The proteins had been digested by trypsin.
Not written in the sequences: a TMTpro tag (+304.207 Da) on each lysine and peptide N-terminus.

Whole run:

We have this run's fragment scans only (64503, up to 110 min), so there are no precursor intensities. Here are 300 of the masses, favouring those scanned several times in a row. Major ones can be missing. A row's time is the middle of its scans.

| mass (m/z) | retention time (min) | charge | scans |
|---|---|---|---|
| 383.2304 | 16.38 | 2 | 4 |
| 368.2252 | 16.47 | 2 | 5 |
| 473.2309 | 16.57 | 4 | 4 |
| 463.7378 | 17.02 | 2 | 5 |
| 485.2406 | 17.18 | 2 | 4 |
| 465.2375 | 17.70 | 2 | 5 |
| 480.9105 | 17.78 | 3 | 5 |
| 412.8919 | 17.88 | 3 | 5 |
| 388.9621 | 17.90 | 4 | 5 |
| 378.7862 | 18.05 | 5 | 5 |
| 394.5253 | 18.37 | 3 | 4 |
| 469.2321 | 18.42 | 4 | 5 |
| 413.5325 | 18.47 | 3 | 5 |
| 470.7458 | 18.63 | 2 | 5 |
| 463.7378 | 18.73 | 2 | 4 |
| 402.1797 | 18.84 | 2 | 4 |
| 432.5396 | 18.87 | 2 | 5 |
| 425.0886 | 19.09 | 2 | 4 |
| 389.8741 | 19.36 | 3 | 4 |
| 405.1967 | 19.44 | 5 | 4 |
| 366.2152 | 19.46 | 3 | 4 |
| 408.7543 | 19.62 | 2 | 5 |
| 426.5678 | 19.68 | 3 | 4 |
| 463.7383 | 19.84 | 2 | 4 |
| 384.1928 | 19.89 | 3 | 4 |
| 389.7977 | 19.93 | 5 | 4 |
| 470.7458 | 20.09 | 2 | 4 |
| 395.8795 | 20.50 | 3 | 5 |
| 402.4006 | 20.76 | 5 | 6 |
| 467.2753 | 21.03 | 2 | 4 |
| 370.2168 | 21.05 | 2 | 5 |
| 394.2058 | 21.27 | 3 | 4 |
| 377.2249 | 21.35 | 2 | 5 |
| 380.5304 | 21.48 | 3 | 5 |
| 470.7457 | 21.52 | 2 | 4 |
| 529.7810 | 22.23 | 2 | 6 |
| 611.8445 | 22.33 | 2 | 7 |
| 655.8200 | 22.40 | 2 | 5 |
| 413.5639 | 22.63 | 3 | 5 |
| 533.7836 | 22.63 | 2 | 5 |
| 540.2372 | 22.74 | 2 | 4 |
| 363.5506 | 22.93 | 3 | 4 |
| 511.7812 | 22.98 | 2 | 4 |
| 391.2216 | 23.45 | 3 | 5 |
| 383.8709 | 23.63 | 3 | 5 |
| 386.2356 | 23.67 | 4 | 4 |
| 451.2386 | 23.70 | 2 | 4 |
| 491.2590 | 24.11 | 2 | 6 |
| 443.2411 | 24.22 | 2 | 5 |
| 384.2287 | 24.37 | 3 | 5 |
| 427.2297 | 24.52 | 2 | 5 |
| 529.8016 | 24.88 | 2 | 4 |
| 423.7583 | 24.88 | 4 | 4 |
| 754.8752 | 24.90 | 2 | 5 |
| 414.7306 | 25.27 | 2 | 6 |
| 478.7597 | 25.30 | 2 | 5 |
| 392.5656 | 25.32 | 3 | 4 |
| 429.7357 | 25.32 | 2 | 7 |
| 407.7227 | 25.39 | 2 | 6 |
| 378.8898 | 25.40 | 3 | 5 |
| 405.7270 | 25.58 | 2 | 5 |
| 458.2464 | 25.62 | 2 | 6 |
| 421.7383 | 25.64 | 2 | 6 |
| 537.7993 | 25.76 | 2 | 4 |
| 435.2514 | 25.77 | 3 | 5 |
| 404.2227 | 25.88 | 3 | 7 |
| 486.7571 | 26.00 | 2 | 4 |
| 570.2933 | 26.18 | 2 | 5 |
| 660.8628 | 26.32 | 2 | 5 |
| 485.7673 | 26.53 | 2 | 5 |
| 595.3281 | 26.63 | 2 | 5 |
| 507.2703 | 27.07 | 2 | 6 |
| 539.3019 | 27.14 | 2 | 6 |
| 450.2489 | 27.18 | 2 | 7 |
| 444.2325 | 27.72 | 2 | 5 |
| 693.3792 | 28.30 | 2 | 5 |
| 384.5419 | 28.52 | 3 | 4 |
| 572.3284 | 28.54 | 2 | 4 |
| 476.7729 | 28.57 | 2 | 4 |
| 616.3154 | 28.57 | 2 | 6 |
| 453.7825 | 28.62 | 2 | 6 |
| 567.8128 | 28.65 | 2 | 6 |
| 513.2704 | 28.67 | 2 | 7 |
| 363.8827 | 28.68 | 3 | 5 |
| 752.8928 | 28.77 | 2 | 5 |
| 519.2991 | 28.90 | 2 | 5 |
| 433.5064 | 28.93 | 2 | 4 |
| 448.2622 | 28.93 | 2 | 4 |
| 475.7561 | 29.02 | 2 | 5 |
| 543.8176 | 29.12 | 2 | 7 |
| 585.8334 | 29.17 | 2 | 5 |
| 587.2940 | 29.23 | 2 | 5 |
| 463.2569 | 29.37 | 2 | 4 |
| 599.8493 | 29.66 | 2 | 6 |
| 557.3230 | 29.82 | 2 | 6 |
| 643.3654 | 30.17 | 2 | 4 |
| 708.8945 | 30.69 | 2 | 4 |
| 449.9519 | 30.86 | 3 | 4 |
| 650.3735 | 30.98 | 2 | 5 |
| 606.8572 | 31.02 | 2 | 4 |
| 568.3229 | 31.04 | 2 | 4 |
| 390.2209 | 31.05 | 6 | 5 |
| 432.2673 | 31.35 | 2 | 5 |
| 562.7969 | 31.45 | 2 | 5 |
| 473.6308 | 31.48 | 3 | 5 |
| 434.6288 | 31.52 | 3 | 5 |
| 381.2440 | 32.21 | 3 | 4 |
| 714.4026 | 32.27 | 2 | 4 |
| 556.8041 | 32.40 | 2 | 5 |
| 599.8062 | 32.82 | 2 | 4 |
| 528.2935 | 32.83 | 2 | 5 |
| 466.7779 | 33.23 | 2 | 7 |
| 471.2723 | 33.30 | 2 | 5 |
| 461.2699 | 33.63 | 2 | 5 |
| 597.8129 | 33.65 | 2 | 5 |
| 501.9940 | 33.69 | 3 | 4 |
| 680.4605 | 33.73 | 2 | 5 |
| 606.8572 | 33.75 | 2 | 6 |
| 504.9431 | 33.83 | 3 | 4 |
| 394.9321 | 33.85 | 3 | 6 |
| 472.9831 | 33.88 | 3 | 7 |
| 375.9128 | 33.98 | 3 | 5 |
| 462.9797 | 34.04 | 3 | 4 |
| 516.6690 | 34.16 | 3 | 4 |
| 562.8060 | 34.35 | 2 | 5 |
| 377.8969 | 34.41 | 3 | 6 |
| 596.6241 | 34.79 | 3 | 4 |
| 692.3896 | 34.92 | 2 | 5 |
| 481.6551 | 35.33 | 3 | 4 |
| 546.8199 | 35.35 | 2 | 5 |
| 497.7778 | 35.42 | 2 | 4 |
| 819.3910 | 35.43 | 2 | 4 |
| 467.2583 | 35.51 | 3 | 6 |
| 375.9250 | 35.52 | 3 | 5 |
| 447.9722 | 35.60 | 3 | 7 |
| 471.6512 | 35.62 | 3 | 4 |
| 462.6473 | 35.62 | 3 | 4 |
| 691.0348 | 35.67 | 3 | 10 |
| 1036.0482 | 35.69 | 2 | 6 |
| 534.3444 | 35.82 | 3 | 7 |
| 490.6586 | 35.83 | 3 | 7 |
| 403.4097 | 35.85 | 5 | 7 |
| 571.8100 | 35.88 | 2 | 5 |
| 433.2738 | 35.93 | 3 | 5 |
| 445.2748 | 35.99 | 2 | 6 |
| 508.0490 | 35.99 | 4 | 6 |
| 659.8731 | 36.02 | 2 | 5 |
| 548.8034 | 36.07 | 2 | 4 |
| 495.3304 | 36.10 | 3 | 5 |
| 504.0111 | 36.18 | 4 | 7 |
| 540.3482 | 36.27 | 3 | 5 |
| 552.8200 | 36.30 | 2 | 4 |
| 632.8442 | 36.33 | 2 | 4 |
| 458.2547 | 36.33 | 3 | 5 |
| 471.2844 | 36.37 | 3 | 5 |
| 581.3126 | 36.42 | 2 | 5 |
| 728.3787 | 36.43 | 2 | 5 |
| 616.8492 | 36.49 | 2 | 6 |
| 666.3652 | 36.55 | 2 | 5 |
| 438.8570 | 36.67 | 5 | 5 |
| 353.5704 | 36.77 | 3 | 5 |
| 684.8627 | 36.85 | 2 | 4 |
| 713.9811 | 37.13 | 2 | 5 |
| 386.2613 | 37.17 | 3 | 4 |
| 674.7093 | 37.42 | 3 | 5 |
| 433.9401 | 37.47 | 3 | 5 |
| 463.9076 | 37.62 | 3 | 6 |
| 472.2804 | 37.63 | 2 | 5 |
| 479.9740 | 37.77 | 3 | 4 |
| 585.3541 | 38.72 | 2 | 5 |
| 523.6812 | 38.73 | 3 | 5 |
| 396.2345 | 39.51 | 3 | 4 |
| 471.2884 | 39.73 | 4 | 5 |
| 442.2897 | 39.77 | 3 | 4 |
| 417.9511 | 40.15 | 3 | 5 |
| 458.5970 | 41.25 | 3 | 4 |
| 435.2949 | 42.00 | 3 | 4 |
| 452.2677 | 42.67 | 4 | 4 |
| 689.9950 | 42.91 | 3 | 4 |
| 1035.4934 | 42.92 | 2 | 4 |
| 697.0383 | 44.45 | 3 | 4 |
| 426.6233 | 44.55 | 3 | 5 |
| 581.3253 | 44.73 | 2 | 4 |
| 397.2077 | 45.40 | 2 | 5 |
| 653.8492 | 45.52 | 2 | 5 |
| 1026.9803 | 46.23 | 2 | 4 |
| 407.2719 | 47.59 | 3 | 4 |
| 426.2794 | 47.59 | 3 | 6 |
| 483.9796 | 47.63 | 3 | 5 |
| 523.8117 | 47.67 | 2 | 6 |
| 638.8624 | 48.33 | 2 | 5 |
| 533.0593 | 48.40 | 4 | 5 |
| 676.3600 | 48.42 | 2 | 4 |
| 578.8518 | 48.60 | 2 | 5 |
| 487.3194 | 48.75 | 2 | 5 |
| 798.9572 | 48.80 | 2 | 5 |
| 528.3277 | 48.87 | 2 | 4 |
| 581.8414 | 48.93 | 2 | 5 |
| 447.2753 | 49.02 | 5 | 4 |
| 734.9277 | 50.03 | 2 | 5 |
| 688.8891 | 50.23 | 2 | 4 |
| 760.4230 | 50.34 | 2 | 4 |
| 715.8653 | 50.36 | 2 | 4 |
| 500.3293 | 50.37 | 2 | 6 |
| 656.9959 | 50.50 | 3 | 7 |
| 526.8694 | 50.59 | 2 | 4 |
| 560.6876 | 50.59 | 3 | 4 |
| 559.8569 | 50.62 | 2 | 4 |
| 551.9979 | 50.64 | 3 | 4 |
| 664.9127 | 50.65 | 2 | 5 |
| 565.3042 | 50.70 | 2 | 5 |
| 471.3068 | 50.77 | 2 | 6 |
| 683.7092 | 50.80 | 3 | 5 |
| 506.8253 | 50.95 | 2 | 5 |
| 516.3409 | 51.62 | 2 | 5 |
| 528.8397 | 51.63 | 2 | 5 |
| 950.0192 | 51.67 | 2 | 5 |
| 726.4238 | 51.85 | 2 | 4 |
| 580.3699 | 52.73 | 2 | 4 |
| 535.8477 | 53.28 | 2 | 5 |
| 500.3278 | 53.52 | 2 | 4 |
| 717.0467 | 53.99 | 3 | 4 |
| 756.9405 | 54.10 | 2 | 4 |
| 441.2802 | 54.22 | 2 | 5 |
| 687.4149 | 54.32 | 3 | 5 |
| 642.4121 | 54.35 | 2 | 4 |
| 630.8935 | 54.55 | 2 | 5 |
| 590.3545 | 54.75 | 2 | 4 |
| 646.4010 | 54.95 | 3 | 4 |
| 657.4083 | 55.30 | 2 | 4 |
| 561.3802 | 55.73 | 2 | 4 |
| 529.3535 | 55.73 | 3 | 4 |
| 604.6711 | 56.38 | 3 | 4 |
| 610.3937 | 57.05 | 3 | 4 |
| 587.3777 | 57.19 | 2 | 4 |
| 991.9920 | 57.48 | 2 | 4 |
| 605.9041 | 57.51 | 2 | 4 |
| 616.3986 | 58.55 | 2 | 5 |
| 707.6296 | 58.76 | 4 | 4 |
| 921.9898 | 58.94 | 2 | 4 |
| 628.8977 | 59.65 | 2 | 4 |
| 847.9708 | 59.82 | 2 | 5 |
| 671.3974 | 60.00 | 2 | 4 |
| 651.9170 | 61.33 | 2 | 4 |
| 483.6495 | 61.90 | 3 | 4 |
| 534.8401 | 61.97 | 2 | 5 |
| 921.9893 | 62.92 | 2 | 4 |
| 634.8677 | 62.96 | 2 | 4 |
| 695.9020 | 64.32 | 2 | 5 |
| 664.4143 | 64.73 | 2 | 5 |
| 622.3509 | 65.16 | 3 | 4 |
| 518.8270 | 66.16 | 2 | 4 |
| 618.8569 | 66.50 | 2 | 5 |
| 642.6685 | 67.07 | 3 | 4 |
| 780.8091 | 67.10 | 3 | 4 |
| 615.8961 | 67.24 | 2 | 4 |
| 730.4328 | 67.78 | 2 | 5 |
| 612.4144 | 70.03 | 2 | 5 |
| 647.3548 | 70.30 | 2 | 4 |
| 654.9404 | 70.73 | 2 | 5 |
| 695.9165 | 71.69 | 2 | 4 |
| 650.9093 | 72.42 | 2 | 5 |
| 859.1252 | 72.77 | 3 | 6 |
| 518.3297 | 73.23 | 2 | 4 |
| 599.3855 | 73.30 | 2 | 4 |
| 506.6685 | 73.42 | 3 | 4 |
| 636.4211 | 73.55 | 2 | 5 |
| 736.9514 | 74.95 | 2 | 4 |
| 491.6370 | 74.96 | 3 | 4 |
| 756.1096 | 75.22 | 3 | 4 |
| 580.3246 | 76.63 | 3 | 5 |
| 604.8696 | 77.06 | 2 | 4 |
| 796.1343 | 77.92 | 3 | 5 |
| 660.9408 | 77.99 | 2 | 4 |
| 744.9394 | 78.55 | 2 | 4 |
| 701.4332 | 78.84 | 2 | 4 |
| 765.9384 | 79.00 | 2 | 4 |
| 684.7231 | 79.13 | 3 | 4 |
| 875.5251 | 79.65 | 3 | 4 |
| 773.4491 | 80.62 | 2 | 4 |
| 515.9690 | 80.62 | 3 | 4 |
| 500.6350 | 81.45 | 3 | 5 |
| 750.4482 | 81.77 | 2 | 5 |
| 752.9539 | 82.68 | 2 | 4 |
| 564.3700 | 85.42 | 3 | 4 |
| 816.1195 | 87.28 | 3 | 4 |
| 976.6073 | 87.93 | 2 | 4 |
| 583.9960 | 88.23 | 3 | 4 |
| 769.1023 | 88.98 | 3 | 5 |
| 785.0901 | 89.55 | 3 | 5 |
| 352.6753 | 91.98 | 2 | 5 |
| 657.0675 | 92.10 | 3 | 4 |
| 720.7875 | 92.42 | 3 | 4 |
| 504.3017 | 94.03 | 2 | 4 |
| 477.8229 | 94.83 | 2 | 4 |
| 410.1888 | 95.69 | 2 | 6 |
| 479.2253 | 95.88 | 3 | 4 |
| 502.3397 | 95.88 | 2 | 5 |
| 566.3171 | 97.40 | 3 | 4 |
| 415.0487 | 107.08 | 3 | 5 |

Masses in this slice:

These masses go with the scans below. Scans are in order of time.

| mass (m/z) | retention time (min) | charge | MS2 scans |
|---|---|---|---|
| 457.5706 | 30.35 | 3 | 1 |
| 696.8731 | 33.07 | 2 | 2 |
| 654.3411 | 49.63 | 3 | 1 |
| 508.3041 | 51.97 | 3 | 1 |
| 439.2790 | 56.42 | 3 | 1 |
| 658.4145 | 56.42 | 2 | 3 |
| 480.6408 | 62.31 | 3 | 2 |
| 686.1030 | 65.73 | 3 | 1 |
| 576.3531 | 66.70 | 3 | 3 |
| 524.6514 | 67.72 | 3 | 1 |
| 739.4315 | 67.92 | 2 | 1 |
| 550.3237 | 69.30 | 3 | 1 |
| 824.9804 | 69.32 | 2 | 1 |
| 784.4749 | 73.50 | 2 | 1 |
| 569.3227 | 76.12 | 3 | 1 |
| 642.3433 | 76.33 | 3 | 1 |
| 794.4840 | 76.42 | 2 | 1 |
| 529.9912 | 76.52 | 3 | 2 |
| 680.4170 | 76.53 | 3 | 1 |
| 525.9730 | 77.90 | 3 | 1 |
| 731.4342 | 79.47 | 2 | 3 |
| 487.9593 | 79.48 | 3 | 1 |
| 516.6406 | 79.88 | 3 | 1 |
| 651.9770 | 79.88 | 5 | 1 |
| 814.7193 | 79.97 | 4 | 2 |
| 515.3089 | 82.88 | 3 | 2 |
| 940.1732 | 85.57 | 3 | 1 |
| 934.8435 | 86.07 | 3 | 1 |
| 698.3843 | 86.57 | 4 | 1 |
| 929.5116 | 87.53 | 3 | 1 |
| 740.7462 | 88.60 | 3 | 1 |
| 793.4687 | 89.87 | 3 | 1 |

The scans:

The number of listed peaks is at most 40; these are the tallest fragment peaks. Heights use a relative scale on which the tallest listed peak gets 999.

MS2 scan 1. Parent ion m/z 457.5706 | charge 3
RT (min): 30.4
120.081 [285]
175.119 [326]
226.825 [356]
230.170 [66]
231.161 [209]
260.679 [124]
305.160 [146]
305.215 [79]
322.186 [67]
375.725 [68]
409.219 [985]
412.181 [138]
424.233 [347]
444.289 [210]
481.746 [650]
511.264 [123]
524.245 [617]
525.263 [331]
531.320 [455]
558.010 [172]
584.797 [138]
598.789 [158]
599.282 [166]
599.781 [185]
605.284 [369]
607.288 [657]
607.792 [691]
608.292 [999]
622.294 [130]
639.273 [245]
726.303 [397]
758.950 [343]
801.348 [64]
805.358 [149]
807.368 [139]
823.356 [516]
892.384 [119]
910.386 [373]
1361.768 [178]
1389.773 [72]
Peak assignments: 409.219 y3, 481.746 b6++, 524.245 y4, 823.356 y7, 531.320 b2-NH3, 726.303 y6, 910.386 y8, 424.233 b5++, 525.263 b7++, 175.119 y1, 120.081 imm(F), 639.273 y5, 231.161 b1++, 305.160 y2-NH3, 412.181 y7++, 892.384 y8-H2O, 305.215 cleaved tag, 322.186 y2
Best match: RSPSDDSFR, 99%

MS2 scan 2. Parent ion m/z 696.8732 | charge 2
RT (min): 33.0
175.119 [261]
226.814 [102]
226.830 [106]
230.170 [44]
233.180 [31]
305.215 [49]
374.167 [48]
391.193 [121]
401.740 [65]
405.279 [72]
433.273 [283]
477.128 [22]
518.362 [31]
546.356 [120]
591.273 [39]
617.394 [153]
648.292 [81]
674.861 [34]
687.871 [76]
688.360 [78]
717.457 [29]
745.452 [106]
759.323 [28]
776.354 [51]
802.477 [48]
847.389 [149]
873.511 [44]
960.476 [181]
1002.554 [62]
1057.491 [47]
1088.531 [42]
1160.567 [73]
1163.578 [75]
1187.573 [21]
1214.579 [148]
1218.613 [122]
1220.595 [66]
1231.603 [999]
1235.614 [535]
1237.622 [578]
Peak assignments: 433.273 b1, 175.119 y1, 960.476 y9, 617.394 b3, 847.389 y8, 391.193 y3, 546.356 b2, 745.452 b4, 648.292 y6, 688.360 prec-NH3++, 687.871 prec-H2O++, 405.279 a1, 1002.554 b7, 776.354 y7, 305.215 cleaved tag, 374.167 y3-NH3, 802.477 b5, 873.511 b6, 591.273 y5, 518.362 a2, 717.457 a4, 759.323 y7-NH3
Best match: QIAQGAETDR, 99%

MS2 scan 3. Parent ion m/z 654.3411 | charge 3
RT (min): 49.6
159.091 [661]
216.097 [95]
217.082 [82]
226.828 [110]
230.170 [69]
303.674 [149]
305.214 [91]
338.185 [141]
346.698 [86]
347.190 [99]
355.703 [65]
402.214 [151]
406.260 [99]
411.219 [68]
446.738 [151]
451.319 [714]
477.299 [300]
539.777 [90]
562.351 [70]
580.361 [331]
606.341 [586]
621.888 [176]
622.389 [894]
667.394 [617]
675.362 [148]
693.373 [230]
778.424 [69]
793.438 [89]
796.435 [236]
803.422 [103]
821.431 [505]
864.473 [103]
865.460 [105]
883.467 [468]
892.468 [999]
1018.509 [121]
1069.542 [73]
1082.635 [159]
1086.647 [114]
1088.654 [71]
Peak assignments: 892.468 b6, 451.319 y1, 159.091 imm(W), 667.394 y3, 606.341 b3, 821.431 b5, 883.467 y5, 580.361 y2, 477.299 b2, 796.435 y4, 693.373 b4, 675.362 b4-H2O, 865.460 y5-H2O, 803.422 b5-H2O, 864.473 a6, 406.260 b1, 216.097 internal-SQ, 305.214 cleaved tag, 793.438 a5, 217.082 internal-ES, 1069.542 y6, 562.351 y2-H2O, 778.424 y4-H2O
Best match: TAESQAWSESEK, 99%

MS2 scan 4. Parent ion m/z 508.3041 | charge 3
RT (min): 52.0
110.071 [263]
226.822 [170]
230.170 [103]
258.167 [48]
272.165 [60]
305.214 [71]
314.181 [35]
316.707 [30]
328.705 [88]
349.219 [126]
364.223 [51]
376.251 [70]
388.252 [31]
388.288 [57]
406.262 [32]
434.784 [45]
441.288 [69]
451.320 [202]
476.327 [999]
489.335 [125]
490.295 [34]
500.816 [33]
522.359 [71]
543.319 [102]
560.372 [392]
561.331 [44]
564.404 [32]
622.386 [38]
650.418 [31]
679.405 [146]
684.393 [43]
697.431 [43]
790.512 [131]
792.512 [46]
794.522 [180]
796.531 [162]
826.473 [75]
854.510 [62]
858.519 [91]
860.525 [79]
Peak assignments: 560.372 b3, 110.071 imm(H), 451.320 y1, 679.405 y4, 349.219 b4++, 489.335 b2, 826.473 y5, 305.214 cleaved tag, 376.251 b1, 697.431 b4, 622.386 y3
Best match: ALAHFGGNK, 99%

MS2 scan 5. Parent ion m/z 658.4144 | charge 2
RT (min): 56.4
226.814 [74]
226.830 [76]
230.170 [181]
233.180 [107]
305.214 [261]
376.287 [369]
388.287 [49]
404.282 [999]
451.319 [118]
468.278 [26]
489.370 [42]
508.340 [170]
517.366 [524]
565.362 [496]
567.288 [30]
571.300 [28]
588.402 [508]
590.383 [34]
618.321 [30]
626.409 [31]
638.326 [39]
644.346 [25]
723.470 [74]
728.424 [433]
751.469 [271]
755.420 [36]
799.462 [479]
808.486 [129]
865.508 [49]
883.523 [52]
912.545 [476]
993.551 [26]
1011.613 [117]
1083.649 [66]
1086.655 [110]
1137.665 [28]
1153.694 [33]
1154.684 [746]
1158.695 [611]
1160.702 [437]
Peak assignments: 404.282 b1, 517.366 b2, 588.402 b3, 565.362 y3, 799.462 y5, 912.545 y6, 728.424 y4, 376.287 a1, 751.469 b4, 305.214 cleaved tag, 508.340 y2, 808.486 b5, 451.319 y1, 723.470 a4, 865.508 b6, 489.370 a2
Best match: VIAYGGK, 99%

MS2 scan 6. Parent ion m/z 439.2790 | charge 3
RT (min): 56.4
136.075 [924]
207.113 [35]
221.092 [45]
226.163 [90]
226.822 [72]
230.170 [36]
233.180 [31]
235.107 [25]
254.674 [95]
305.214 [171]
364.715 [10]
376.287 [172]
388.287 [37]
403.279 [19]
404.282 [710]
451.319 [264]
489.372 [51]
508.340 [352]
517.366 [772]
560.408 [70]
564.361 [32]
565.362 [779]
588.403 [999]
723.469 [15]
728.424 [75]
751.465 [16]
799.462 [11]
The same neutral mass as scan 5, in a different charge state and at about the same time. The peaks in common include scan 5's b2, b3, b4, y1, y2, y3, y4 and y5.
Peak assignments: 588.403 b3, 136.075 imm(Y), 565.362 y3, 517.366 b2, 404.282 b1, 508.340 y2, 451.319 y1, 376.287 a1, 305.214 cleaved tag, 254.674 y2++, 226.163 y1++, 728.424 y4, 560.408 a3, 489.372 a2, 221.092 internal-YG, 207.113 internal-AY-CO, 235.107 internal-AY, 751.465 b4, 723.469 a4, 799.462 y5, 364.715 y4++
Best match: VIAYGGK, 99%

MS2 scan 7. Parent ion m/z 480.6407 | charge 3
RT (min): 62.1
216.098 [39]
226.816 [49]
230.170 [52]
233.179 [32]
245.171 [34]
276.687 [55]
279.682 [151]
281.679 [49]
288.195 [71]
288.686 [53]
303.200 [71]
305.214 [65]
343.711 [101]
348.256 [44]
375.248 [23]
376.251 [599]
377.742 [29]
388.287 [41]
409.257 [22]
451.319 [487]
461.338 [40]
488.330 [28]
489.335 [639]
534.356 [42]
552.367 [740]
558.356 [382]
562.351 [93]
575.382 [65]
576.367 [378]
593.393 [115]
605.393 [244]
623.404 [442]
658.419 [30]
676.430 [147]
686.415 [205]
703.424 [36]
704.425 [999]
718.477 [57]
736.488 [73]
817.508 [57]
Peak assignments: 704.425 b4, 552.367 y2, 489.335 b2, 376.251 b1, 451.319 y1, 623.404 y3, 558.356 b3-H2O, 576.367 b3, 605.393 y3-H2O, 686.415 b4-H2O, 676.430 a4, 736.488 y4, 303.200 y3-H2O++, 305.214 cleaved tag, 718.477 y4-H2O, 817.508 b5, 276.687 y2++, 348.256 a1, 534.356 y2-H2O, 461.338 a2, 216.098 internal-SQ
Best match: ALSQLATK, 99%

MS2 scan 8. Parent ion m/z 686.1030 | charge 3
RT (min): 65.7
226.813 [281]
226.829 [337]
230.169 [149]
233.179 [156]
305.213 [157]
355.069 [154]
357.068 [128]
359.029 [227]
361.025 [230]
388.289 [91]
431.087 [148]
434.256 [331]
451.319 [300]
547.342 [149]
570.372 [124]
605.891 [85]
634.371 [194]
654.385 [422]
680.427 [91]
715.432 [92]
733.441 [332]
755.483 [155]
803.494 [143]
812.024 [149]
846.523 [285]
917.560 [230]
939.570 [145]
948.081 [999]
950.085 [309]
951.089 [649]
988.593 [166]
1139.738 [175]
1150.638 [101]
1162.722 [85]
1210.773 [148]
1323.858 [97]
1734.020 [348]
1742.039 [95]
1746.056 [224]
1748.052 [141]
Peak assignments: 733.441 b4, 434.256 b1, 451.319 y1, 846.523 b5, 917.560 b6, 634.371 b3, 1139.738 y5, 988.593 b7, 305.213 cleaved tag, 755.483 y9++, 812.024 y10++, 547.342 b2, 1210.773 y6, 803.494 b10++, 570.372 y5++, 1323.858 y7, 715.432 b4-H2O, 680.427 prec-NH3+++, 605.891 y6++
Best match: EISVLAAANKK, 99%

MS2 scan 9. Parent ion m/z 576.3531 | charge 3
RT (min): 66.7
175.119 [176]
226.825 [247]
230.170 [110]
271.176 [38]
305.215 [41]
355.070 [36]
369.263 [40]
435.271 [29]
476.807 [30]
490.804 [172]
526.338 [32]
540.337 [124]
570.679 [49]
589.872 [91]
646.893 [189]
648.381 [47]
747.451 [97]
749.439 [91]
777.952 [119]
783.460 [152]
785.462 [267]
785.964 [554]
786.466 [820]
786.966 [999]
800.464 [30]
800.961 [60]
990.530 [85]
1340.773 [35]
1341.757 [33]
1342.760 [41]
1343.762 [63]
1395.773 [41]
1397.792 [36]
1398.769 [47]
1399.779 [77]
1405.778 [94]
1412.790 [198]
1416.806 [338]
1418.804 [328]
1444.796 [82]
Peak assignments: 646.893 b6++, 175.119 y1, 490.804 b3++, 540.337 b4++, 747.451 y6, 589.872 b5++, 990.530 y8, 570.679 prec-NH3+++, 648.381 y5, 305.215 cleaved tag, 369.263 b1++, 271.176 y2-NH3, 435.271 y3
Best match: KNEVVNFLR, 99%

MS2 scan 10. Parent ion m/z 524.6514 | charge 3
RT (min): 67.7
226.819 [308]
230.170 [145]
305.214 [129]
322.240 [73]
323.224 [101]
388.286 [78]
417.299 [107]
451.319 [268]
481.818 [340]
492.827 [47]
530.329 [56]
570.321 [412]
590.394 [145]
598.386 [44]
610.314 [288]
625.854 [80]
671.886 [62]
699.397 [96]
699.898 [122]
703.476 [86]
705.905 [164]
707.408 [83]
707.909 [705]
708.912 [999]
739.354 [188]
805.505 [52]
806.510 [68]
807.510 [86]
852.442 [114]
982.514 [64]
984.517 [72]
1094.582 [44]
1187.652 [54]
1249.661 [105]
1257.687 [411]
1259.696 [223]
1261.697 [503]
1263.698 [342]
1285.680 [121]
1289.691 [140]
Peak assignments: 481.818 y5++, 610.314 b2, 451.319 y1, 739.354 b3, 590.394 y2-NH3, 305.214 cleaved tag, 852.442 b4, 417.299 y4++, 703.476 y3-NH3, 530.329 y6-H2O++
Best match: W[+3.9949]DELLRK, 90%

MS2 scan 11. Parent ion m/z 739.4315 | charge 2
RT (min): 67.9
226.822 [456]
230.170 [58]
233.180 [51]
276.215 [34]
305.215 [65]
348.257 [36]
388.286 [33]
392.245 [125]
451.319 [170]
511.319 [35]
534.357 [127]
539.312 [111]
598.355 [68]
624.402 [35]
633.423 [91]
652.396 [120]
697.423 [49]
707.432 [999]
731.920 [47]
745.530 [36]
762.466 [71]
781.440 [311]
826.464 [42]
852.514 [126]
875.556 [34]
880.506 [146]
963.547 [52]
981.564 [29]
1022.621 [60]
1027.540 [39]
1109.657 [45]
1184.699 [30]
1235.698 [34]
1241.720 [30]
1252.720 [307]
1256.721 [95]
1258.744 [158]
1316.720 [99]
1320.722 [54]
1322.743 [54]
Peak assignments: 707.432 prec-CH4SO++, 781.440 b4, 451.319 y1, 880.506 b5, 534.357 y2-CH4SO, 852.514 a5, 392.245 b1, 652.396 b3, 539.312 b2, 633.423 y3-CH4SO, 762.466 y4-CH4SO, 598.355 y2, 305.215 cleaved tag, 1022.621 y6-CH4SO, 963.547 b6-CH4SO, 697.423 y3, 826.464 y4, 1027.540 b6, 624.402 a3, 511.319 a2
Best match: SFLEVM[+15.9949]K, 99%

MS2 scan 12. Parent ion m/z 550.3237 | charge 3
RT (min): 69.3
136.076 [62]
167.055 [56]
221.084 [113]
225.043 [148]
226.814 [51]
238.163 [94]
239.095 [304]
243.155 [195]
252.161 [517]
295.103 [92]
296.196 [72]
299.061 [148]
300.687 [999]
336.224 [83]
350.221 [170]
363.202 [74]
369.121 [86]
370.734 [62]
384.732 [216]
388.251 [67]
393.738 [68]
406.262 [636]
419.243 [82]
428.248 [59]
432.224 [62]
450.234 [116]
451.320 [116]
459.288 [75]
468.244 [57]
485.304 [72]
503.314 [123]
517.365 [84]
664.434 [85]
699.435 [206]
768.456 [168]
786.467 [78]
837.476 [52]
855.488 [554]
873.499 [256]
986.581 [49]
Peak assignments: 451.320 y1, 664.434 b3, 517.365 b2, 136.076 imm(Y)
Best match: VLFYNQEK, 90%

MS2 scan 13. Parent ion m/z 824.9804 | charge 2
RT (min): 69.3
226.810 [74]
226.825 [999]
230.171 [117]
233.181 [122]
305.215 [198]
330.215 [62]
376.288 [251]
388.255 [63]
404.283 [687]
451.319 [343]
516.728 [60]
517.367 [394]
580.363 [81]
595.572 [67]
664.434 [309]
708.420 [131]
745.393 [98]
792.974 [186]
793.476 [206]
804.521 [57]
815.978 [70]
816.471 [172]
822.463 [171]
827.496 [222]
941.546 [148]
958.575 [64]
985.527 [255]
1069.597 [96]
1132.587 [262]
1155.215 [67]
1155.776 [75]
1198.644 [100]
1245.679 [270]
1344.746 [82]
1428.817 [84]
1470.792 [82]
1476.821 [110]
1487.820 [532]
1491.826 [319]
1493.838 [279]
The same neutral mass as scan 12, at another charge and at about the same time. Shared peaks include that scan's b2, b3 and y1.
Peak assignments: 404.283 b1, 517.367 b2, 451.319 y1, 664.434 b3, 1245.679 y7, 1132.587 y6, 985.527 y5, 376.288 a1, 827.496 b4, 305.215 cleaved tag, 816.471 prec-NH3++, 822.463 y4, 941.546 b5, 708.420 y3, 1198.644 b7, 1069.597 b6, 580.363 y2, 815.978 prec-H2O++
Best match: VLFYNQEK, 99%

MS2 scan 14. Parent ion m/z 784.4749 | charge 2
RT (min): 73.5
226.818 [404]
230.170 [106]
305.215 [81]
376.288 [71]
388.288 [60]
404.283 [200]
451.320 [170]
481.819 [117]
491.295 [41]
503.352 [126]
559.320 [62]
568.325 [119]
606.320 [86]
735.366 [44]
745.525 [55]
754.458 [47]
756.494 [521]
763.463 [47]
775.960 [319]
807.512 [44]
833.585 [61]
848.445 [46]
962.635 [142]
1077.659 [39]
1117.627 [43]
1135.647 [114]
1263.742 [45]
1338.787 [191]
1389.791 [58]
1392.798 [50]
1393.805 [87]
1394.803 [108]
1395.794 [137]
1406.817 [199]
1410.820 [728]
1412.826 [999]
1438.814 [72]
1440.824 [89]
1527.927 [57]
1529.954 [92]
Against scan 10, this peptide measures about 4.00 Da lighter. The peaks in common include scan 10's y1 and y5++. Shifted by that mass: that scan's b2 to 606.320, b3 to 735.366, b4 to 848.445.
Peak assignments: 775.960 prec-NH3++, 451.320 y1, 962.635 y5, 481.819 y5++, 606.320 b2, 305.215 cleaved tag, 559.320 b6++, 833.585 y4, 848.445 b4, 735.366 b3, 1117.627 b6, 491.295 b1, 1077.659 y6
Best match: WDELLRK, 98%

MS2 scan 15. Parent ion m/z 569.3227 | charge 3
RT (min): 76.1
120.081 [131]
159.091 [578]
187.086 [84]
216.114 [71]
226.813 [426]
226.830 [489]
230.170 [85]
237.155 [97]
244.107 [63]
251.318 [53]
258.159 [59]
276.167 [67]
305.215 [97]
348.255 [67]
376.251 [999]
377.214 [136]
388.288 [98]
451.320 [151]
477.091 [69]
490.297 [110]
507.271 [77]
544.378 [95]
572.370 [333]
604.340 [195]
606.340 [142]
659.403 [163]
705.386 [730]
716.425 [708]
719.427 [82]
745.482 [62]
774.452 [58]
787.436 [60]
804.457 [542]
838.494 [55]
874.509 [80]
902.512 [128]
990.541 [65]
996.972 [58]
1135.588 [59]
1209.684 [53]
Peak assignments: 376.251 b1, 705.386 y6, 716.425 b5, 159.091 imm(W), 804.457 y7, 572.370 b3, 604.340 y5, 659.403 b4, 377.214 y3, 902.512 b6, 490.297 y4, 305.215 cleaved tag, 544.378 a3, 874.509 a6, 216.114 internal-GW-CO, 276.167 y2, 348.255 a1, 990.541 y8, 244.107 internal-GW, 787.436 y7-NH3, 258.159 y2-H2O
Best match: APVSGWVTNLTTR, 99%

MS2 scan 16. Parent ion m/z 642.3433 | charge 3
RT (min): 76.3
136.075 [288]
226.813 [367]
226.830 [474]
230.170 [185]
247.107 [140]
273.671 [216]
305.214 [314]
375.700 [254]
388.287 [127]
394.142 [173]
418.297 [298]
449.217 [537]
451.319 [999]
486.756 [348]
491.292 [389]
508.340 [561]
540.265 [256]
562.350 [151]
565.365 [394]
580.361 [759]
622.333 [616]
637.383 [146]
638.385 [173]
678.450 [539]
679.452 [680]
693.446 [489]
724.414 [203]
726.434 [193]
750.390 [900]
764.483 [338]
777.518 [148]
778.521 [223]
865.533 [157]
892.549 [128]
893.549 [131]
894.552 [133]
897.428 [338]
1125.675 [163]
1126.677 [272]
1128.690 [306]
Peak assignments: 451.319 y1, 750.390 b3, 580.361 y2, 622.333 b2, 693.446 y3, 491.292 b1, 897.428 b4, 764.483 y4, 305.214 cleaved tag, 136.075 imm(Y), 865.533 y5, 562.350 y2-H2O
Best match: WMQM[+15.9949]YTALEK, 99%
Further peaks fit a co-eluting peptide: LFIVDSM[+15.9949]ASEGK (3+), giving 508.340 y2, 565.365 b2, 637.383 y3, 678.450 b3, 724.414 y4, 777.518 b4, 892.549 b5

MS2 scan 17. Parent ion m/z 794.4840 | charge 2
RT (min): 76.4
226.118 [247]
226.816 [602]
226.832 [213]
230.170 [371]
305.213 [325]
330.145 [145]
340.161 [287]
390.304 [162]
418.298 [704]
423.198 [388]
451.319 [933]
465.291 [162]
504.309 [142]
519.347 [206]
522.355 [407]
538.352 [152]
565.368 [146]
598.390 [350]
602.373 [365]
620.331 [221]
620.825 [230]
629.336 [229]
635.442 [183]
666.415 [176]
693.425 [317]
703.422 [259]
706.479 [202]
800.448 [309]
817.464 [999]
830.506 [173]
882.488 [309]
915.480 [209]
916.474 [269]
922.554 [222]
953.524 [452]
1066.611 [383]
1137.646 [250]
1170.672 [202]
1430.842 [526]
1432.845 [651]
Peak assignments: 451.319 y1, 418.298 b1, 953.524 b6, 522.355 y2, 1066.611 b7, 305.213 cleaved tag, 882.488 b5, 1137.646 b8, 922.554 y6, 519.347 b2, 706.479 y4, 1170.672 y8, 635.442 y3, 666.415 b3, 390.304 a1
Best match: LTFSEALAK, 99%

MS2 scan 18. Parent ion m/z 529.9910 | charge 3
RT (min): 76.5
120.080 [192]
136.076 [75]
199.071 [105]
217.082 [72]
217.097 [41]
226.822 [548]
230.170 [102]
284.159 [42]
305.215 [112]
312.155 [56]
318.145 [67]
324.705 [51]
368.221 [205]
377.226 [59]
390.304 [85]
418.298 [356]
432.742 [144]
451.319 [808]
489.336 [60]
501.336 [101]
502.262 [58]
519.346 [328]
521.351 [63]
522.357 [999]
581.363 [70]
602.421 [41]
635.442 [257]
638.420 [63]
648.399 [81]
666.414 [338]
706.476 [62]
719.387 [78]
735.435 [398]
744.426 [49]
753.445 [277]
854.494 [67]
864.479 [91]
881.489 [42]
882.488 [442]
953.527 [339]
Same neutral mass as scan 17, at another charge and at about the same time. Shared peaks include that scan's b2, b3, b5, b6, y1, y2, y3 and y4.
Peak assignments: 522.357 y2, 451.319 y1, 882.488 b5, 735.435 b4-H2O, 418.298 b1, 953.527 b6, 666.414 b3, 519.346 b2, 753.445 b4, 635.442 y3, 120.080 imm(F), 305.215 cleaved tag, 199.071 internal-SE-H2O, 501.336 b2-H2O, 864.479 b5-H2O, 390.304 a1, 648.399 b3-H2O, 217.082 internal-SE, 854.494 a5, 638.420 a3, 706.476 y4
Best match: LTFSEALAK, 99%

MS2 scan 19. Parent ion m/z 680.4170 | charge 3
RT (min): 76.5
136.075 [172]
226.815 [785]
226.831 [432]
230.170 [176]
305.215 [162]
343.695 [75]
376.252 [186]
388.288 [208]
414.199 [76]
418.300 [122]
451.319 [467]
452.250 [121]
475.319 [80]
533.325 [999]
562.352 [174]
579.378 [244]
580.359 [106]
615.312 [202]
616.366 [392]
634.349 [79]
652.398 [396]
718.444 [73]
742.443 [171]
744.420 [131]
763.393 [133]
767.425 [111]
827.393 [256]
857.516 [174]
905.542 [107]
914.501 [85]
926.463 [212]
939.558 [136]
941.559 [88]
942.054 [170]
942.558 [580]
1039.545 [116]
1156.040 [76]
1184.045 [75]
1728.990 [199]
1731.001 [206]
Peak assignments: 451.319 y1, 376.252 b1, 562.352 y2-H2O, 136.075 imm(Y), 305.215 cleaved tag, 767.425 b4, 580.359 y2, 914.501 b5, 475.319 b2, 718.444 y6++
Best match: AVEYFLKEK, 99%
Further peaks fit a co-eluting peptide: M[+15.9949]YPDVLQMYQK (3+), giving 579.378 y2, 615.312 b2, 742.443 y3, 827.393 b4, 926.463 b5, 1039.545 b6

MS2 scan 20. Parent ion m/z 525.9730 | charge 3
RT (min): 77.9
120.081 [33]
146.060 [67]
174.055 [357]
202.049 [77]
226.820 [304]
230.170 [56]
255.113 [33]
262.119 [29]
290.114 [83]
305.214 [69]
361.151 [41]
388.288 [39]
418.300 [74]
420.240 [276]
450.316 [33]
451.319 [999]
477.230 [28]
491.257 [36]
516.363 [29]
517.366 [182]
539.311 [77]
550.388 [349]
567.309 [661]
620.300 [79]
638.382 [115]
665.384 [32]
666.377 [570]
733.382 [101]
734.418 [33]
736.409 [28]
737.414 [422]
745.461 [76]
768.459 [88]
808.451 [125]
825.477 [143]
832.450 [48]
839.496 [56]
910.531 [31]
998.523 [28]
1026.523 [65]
Peak assignments: 451.319 y1, 567.309 b2, 666.377 b3, 737.414 b4, 550.388 y2, 420.240 b1, 808.451 b5, 638.382 a3, 768.459 y3, 290.114 internal-AW[+31.9898], 539.311 a2, 305.214 cleaved tag, 1026.523 b6, 839.496 y4, 361.151 internal-AAW[+31.9898], 120.081 imm(F), 910.531 y5, 262.119 internal-AW[+31.9898]-CO, 998.523 a6
Best match: DFVAAW[+31.9898]VK, 90%

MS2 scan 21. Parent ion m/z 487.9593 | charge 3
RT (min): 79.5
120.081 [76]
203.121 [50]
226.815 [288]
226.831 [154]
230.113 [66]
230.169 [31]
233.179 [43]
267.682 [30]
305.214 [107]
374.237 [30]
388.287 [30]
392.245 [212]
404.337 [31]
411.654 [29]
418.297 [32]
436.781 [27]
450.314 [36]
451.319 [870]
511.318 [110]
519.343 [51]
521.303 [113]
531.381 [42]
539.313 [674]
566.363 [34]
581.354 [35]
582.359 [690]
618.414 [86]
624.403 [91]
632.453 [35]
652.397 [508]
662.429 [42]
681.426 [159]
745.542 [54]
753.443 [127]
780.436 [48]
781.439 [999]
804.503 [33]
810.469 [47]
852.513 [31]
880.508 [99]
Compared with scan 11, this peptide measures about 15.99 Da lighter. Shared peaks include that scan's b1, b2, b3, b4, b5 and y1. Moved by the same mass: scan 11's y2 to 582.359, y3 to 681.426, y4 to 810.469.
Peak assignments: 781.439 b4, 451.319 y1, 582.359 y2, 539.313 b2, 652.397 b3, 392.245 b1, 681.426 y3, 753.443 a4, 521.303 b2-H2O, 511.318 a2, 305.214 cleaved tag, 880.508 b5, 624.403 a3, 120.081 imm(F), 810.469 y4, 852.513 a5
Best match: SFLEVMK, 98%

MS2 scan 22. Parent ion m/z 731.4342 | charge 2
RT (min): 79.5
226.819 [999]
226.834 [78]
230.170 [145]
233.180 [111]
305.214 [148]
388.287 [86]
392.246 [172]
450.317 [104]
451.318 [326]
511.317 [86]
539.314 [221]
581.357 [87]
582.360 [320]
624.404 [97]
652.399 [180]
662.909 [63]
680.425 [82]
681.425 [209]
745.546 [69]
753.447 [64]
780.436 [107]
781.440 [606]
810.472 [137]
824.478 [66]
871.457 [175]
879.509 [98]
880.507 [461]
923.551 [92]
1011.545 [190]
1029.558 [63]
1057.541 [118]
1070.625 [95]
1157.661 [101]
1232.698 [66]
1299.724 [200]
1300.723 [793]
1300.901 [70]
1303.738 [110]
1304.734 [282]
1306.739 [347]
Same neutral mass as scan 21, at another charge and at about the same time. Recurring here: that scan's b2, b3, b4, b5, y1, y2, y3 and y4.
Peak assignments: 781.440 b4, 880.507 b5, 451.318 y1, 582.360 y2, 539.314 b2, 681.425 y3, 1011.545 b6, 652.399 b3, 392.246 b1, 305.214 cleaved tag, 810.472 y4, 624.404 a3, 1070.625 y6, 923.551 y5, 511.317 a2, 753.447 a4
Best match: SFLEVMK, 99%

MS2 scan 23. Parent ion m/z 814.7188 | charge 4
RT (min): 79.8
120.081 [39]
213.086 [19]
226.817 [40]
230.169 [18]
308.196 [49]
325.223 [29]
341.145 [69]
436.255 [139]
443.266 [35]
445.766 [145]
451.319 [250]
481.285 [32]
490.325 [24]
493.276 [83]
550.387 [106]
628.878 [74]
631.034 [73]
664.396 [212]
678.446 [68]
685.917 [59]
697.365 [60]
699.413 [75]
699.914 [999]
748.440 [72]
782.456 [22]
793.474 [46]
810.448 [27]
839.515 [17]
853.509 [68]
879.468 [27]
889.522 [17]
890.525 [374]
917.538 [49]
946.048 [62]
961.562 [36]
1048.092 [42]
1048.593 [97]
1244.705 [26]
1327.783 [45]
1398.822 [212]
Peak assignments: 699.914 b7++, 890.525 y5, 451.319 y1, 664.396 b6++, 1398.822 b7, 445.766 y5++, 436.255 internal-PPLQ, 550.387 y2, 1048.593 y7, 493.276 internal-PPLQG, 628.878 b5++, 748.440 b8++, 341.145 internal-PDQ, 853.509 b10++, 678.446 y3, 946.048 b12++, 308.196 internal-PPL, 917.538 b11++, 793.474 y4, 1327.783 b6, 1048.092 b14++, 120.081 imm(F), 961.562 y6, 481.285 y6++, 490.325 b3++, 213.086 internal-PD
Best match: LKEYNAAPPLQGFGISAPDQVK, 99%

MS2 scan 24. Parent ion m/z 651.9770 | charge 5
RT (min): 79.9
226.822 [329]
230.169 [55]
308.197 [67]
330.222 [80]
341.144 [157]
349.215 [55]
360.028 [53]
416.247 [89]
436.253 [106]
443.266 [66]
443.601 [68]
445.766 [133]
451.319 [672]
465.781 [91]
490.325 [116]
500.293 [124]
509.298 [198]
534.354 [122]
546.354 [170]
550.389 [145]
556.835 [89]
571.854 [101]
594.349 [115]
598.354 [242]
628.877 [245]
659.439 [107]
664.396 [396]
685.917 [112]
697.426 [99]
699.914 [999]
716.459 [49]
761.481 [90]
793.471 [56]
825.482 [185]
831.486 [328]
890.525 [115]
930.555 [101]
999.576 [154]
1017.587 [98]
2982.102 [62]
Same neutral mass as scan 23, in a different charge state and at about the same time. Recurring here: scan 23's b5++, b6++, b7++, y1, y2, y4, y5 and y5++.
Peak assignments: 699.914 b7++, 451.319 y1, 664.396 b6++, 628.877 b5++, 341.144 internal-PDQ, 550.389 y2, 445.766 y5++, 490.325 b3++, 890.525 y5, 436.253 internal-PPLQ, 571.854 b4++, 308.197 internal-PPL, 793.471 y4
Best match: LKEYNAAPPLQGFGISAPDQVK, 90%
Further peaks fit a co-eluting peptide: GALLGDVSLGAVM[+15.9949]K (3+), giving 546.354 b3, 598.354 y2, 659.439 b4, 697.426 y3, 716.459 b5, 825.482 y5, 831.486 b6, 930.555 b7, 1017.587 b8

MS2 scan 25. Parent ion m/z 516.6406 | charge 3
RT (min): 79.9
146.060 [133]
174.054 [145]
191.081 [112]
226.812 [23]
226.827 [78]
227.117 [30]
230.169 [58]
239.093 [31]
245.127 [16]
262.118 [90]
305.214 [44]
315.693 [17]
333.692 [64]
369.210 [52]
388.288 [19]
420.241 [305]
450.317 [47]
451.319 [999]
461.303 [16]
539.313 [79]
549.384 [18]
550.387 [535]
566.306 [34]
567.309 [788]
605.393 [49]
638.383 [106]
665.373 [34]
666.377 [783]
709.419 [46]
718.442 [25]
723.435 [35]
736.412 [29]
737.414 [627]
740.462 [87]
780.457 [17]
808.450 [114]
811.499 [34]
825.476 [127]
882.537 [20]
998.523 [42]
Against scan 20, the neutral mass is about 28.00 Da lighter. The peaks in common include that scan's b1, b2, b3, b4, b5, y1 and y2. Moved by the same mass: that scan's b6 to 998.523, y3 to 740.462, y4 to 811.499, y5 to 882.537.
Peak assignments: 451.319 y1, 567.309 b2, 666.377 b3, 737.414 b4, 550.387 y2, 420.241 b1, 808.450 b5, 638.383 a3, 262.118 internal-AW[+3.9949], 740.462 y3, 539.313 a2, 709.419 a4, 305.214 cleaved tag, 998.523 b6, 723.435 y3-NH3, 811.499 y4, 882.537 y5, 780.457 a5
Best match: DFVAAW[+3.9949]VK, 90%

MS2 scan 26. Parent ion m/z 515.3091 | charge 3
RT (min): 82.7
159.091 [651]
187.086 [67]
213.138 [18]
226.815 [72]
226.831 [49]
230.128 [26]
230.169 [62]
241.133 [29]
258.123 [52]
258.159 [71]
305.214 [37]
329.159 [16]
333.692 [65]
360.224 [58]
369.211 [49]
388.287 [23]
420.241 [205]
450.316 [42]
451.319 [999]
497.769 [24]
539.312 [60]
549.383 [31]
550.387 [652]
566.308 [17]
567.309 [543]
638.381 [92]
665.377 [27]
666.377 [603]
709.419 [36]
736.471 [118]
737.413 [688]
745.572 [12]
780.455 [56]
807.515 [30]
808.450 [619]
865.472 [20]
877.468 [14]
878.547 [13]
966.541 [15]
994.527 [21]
Relative to scan 25, the neutral mass is about 3.99 Da lighter. Recurring here: scan 25's b1, b2, b3, b4, b5, y1 and y2. Shifted by that mass: that scan's b6 to 994.527, y3 to 736.471, y5 to 878.547.
Peak assignments: 451.319 y1, 737.413 b4, 550.387 y2, 159.091 imm(W), 808.450 b5, 666.377 b3, 567.309 b2, 420.241 b1, 736.471 y3, 638.381 a3, 539.312 a2, 360.224 y3-NH3++, 780.455 a5, 258.123 internal-AW, 305.214 cleaved tag, 709.419 a4, 230.128 internal-AW-CO, 994.527 b6, 329.159 internal-AAW, 966.541 a6, 878.547 y5
Best match: DFVAAWVK, 99%

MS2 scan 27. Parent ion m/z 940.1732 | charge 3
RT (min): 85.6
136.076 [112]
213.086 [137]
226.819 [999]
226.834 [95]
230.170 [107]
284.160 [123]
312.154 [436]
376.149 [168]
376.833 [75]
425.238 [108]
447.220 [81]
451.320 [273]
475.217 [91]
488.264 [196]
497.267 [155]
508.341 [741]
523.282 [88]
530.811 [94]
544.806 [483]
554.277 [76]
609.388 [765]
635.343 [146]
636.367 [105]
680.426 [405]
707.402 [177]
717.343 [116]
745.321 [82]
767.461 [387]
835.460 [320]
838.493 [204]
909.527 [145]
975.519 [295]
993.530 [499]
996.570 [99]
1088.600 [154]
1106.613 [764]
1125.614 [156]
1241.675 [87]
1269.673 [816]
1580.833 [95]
Peak assignments: 1269.673 b8, 609.388 y3, 1106.613 b7, 508.341 y2, 993.530 b6, 312.154 internal-PDV, 680.426 y4, 767.461 y5, 835.460 b4, 975.519 b6-H2O, 451.320 y1, 838.493 y6, 707.402 b3, 376.149 internal-YPD, 1125.614 y9, 1088.600 b7-H2O, 909.527 y7, 213.086 internal-PD, 136.076 imm(Y), 425.238 internal-PDVI, 636.367 b2, 996.570 y8, 1580.833 b11, 475.217 internal-YPDV, 523.282 b1, 1241.675 a8
Best match: W[+31.9898]LAQGTIYPDVIESAASATGK, 90%

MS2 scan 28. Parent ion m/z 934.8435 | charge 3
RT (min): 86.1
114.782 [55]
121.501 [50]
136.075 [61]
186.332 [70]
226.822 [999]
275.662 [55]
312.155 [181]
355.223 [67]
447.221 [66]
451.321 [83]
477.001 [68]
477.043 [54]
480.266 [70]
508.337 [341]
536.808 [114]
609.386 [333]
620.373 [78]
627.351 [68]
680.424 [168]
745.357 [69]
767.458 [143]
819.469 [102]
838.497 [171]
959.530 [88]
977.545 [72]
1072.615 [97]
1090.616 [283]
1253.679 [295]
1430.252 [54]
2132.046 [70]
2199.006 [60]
Compared with scan 27, this peptide measures about 15.99 Da lighter. The peaks in common include that scan's y1, y2, y3, y4, y5 and y6. Shifted by that mass: that scan's b2 to 620.373, b4 to 819.469, b6 to 977.545, b7 to 1090.616, b8 to 1253.679.
Peak assignments: 508.337 y2, 609.386 y3, 1253.679 b8, 1090.616 b7, 312.155 internal-PDV, 838.497 y6, 680.424 y4, 767.458 y5, 819.469 b4, 1072.615 b7-H2O, 959.530 b6-H2O, 451.321 y1, 620.373 b2, 977.545 b6, 136.075 imm(Y)
Best match: W[+15.9949]LAQGTIYPDVIESAASATGK, 75% / none of these, 25%

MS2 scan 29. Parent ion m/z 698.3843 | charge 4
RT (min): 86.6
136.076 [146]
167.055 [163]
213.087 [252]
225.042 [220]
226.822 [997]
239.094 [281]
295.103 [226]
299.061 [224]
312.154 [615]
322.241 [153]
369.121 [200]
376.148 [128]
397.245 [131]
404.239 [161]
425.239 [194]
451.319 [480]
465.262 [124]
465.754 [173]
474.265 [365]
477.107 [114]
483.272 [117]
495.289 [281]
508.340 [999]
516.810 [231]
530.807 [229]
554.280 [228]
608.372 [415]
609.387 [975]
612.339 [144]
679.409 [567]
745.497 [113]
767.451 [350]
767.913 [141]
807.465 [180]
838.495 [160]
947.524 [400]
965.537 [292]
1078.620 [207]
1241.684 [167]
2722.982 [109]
Compared with scan 27, the neutral mass is about 27.99 Da lighter. Shared peaks include scan 27's y1, y2, y3, y5 and y6. Moved by the same mass: scan 27's b1 to 495.289, b2 to 608.372, b3 to 679.409, b4 to 807.465, b6 to 965.537.
Peak assignments: 508.340 y2, 609.387 y3, 312.154 internal-PDV, 679.409 b3, 451.319 y1, 608.372 b2, 947.524 b6-H2O, 767.451 y5, 965.537 b6, 495.289 b1, 213.087 internal-PD, 554.280 internal-PDVIE, 1078.620 b7, 425.239 internal-PDVI, 807.465 b4, 1241.684 b8, 838.495 y6, 136.076 imm(Y), 376.148 internal-YPD
Best match: W[+3.9949]LAQGTIYPDVIESAASATGK, 90%

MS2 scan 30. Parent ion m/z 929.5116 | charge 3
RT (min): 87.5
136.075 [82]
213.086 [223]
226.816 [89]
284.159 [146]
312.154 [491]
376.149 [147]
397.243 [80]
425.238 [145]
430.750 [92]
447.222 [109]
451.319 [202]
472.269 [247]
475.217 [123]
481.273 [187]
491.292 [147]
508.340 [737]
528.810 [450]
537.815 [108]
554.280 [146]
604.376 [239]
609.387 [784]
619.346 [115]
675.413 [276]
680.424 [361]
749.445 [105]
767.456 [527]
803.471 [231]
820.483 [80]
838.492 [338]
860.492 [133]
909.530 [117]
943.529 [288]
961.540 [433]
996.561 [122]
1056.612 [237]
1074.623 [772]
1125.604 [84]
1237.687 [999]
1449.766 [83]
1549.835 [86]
Against scan 29, the neutral mass is about 4.00 Da lighter. Shared peaks include that scan's y1, y2, y3, y5 and y6. Moved by the same mass: that scan's b1 to 491.292, b2 to 604.376, b3 to 675.413, b4 to 803.471, b6 to 961.540.
Peak assignments: 1237.687 b8, 609.387 y3, 1074.623 b7, 508.340 y2, 767.456 y5, 312.154 internal-PDV, 961.540 b6, 680.424 y4, 838.492 y6, 943.529 b6-H2O, 675.413 b3, 604.376 b2, 1056.612 b7-H2O, 803.471 b4, 213.086 internal-PD, 451.319 y1, 376.149 internal-YPD, 491.292 b1, 554.280 internal-PDVIE, 425.238 internal-PDVI, 860.492 b5, 475.217 internal-YPDV, 996.561 y8, 909.530 y7, 749.445 y5-H2O, 1549.835 y13, 1125.604 y9, 1449.766 b10, 136.075 imm(Y), 820.483 y6-H2O
Best match: WLAQGTIYPDVIESAASATGK, 99%

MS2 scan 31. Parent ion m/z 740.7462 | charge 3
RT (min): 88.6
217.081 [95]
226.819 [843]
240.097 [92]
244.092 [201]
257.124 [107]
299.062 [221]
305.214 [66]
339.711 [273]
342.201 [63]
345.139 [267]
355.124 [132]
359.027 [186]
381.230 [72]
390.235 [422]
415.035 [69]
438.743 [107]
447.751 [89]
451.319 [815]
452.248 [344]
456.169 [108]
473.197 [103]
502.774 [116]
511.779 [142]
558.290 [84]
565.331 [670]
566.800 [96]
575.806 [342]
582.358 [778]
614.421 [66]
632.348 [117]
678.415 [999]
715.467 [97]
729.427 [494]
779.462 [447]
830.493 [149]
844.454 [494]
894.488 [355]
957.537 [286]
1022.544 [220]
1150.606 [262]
Peak assignments: 678.415 b3, 451.319 y1, 582.358 y2, 565.331 b2, 844.454 y4, 729.427 y3, 779.462 b4, 894.488 b5, 452.248 b1, 957.537 y5, 345.139 internal-TDQ, 1150.606 b7, 1022.544 b6, 244.092 internal-DQ, 830.493 b5-CH4SO, 257.124 internal-QQ, 473.197 internal-TDQQ, 715.467 b4-CH4SO, 217.081 internal-TD, 305.214 cleaved tag, 614.421 b3-CH4SO, 342.201 internal-ILD
Best match: M[+15.9949]ILTDQQILDFMK, 99%

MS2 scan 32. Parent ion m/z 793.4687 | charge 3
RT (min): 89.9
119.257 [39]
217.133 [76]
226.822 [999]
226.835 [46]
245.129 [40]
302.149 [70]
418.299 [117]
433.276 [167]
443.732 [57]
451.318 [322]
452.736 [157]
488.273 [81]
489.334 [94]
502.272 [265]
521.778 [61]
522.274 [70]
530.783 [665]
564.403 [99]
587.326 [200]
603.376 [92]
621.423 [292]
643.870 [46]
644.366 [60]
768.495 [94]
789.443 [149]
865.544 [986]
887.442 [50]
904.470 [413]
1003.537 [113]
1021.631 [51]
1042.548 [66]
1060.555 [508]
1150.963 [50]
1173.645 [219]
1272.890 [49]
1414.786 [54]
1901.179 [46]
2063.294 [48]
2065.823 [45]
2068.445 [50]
Peak assignments: 865.544 y5, 1060.555 b8, 904.470 b6, 451.318 y1, 621.423 y3, 1173.645 b9, 433.276 y5++, 789.443 b5, 418.299 b1, 1003.537 b7, 564.403 y2, 489.334 b2, 768.495 y4, 603.376 b3, 217.133 internal-PF-CO, 302.149 internal-PFG, 1042.548 b8-H2O, 1414.786 b12, 1021.631 y7, 887.442 b6-NH3, 245.129 internal-PF
Best match: IANGEDVGLLAGVPFGIK, 99%

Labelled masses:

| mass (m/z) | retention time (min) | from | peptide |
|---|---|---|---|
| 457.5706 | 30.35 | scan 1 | RSPSDDSFR |
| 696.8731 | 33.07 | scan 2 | QIAQGAETDR |
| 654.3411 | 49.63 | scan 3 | TAESQAWSESEK |
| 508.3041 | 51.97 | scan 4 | ALAHFGGNK |
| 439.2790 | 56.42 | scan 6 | VIAYGGK |
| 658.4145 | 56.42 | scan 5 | VIAYGGK |
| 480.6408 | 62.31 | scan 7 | ALSQLATK |
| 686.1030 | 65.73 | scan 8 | EISVLAAANKK |
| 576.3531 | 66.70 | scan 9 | KNEVVNFLR |
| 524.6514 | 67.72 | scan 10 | W[+3.9949]DELLRK |
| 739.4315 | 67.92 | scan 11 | SFLEVM[+15.9949]K |
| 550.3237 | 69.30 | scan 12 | VLFYNQEK |
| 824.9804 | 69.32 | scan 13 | VLFYNQEK |
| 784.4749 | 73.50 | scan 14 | WDELLRK |
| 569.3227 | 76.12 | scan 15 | APVSGWVTNLTTR |
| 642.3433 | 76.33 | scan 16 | WMQM[+15.9949]YTALEK |
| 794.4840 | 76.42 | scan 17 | LTFSEALAK |
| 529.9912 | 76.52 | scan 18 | LTFSEALAK |
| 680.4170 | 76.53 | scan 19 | AVEYFLKEK |
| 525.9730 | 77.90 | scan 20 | DFVAAW[+31.9898]VK |
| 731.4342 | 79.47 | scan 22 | SFLEVMK |
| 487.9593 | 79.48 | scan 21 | SFLEVMK |
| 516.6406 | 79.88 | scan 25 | DFVAAW[+3.9949]VK |
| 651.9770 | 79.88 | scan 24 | LKEYNAAPPLQGFGISAPDQVK |
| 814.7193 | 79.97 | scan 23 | LKEYNAAPPLQGFGISAPDQVK |
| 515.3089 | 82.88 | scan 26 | DFVAAWVK |
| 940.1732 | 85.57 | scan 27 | W[+31.9898]LAQGTIYPDVIESAASATGK |
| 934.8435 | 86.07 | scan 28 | W[+15.9949]LAQGTIYPDVIESAASATGK (uncertain) |
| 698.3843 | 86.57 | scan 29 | W[+3.9949]LAQGTIYPDVIESAASATGK |
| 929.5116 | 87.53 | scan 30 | WLAQGTIYPDVIESAASATGK |
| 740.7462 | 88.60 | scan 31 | M[+15.9949]ILTDQQILDFMK |
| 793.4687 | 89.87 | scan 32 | IANGEDVGLLAGVPFGIK |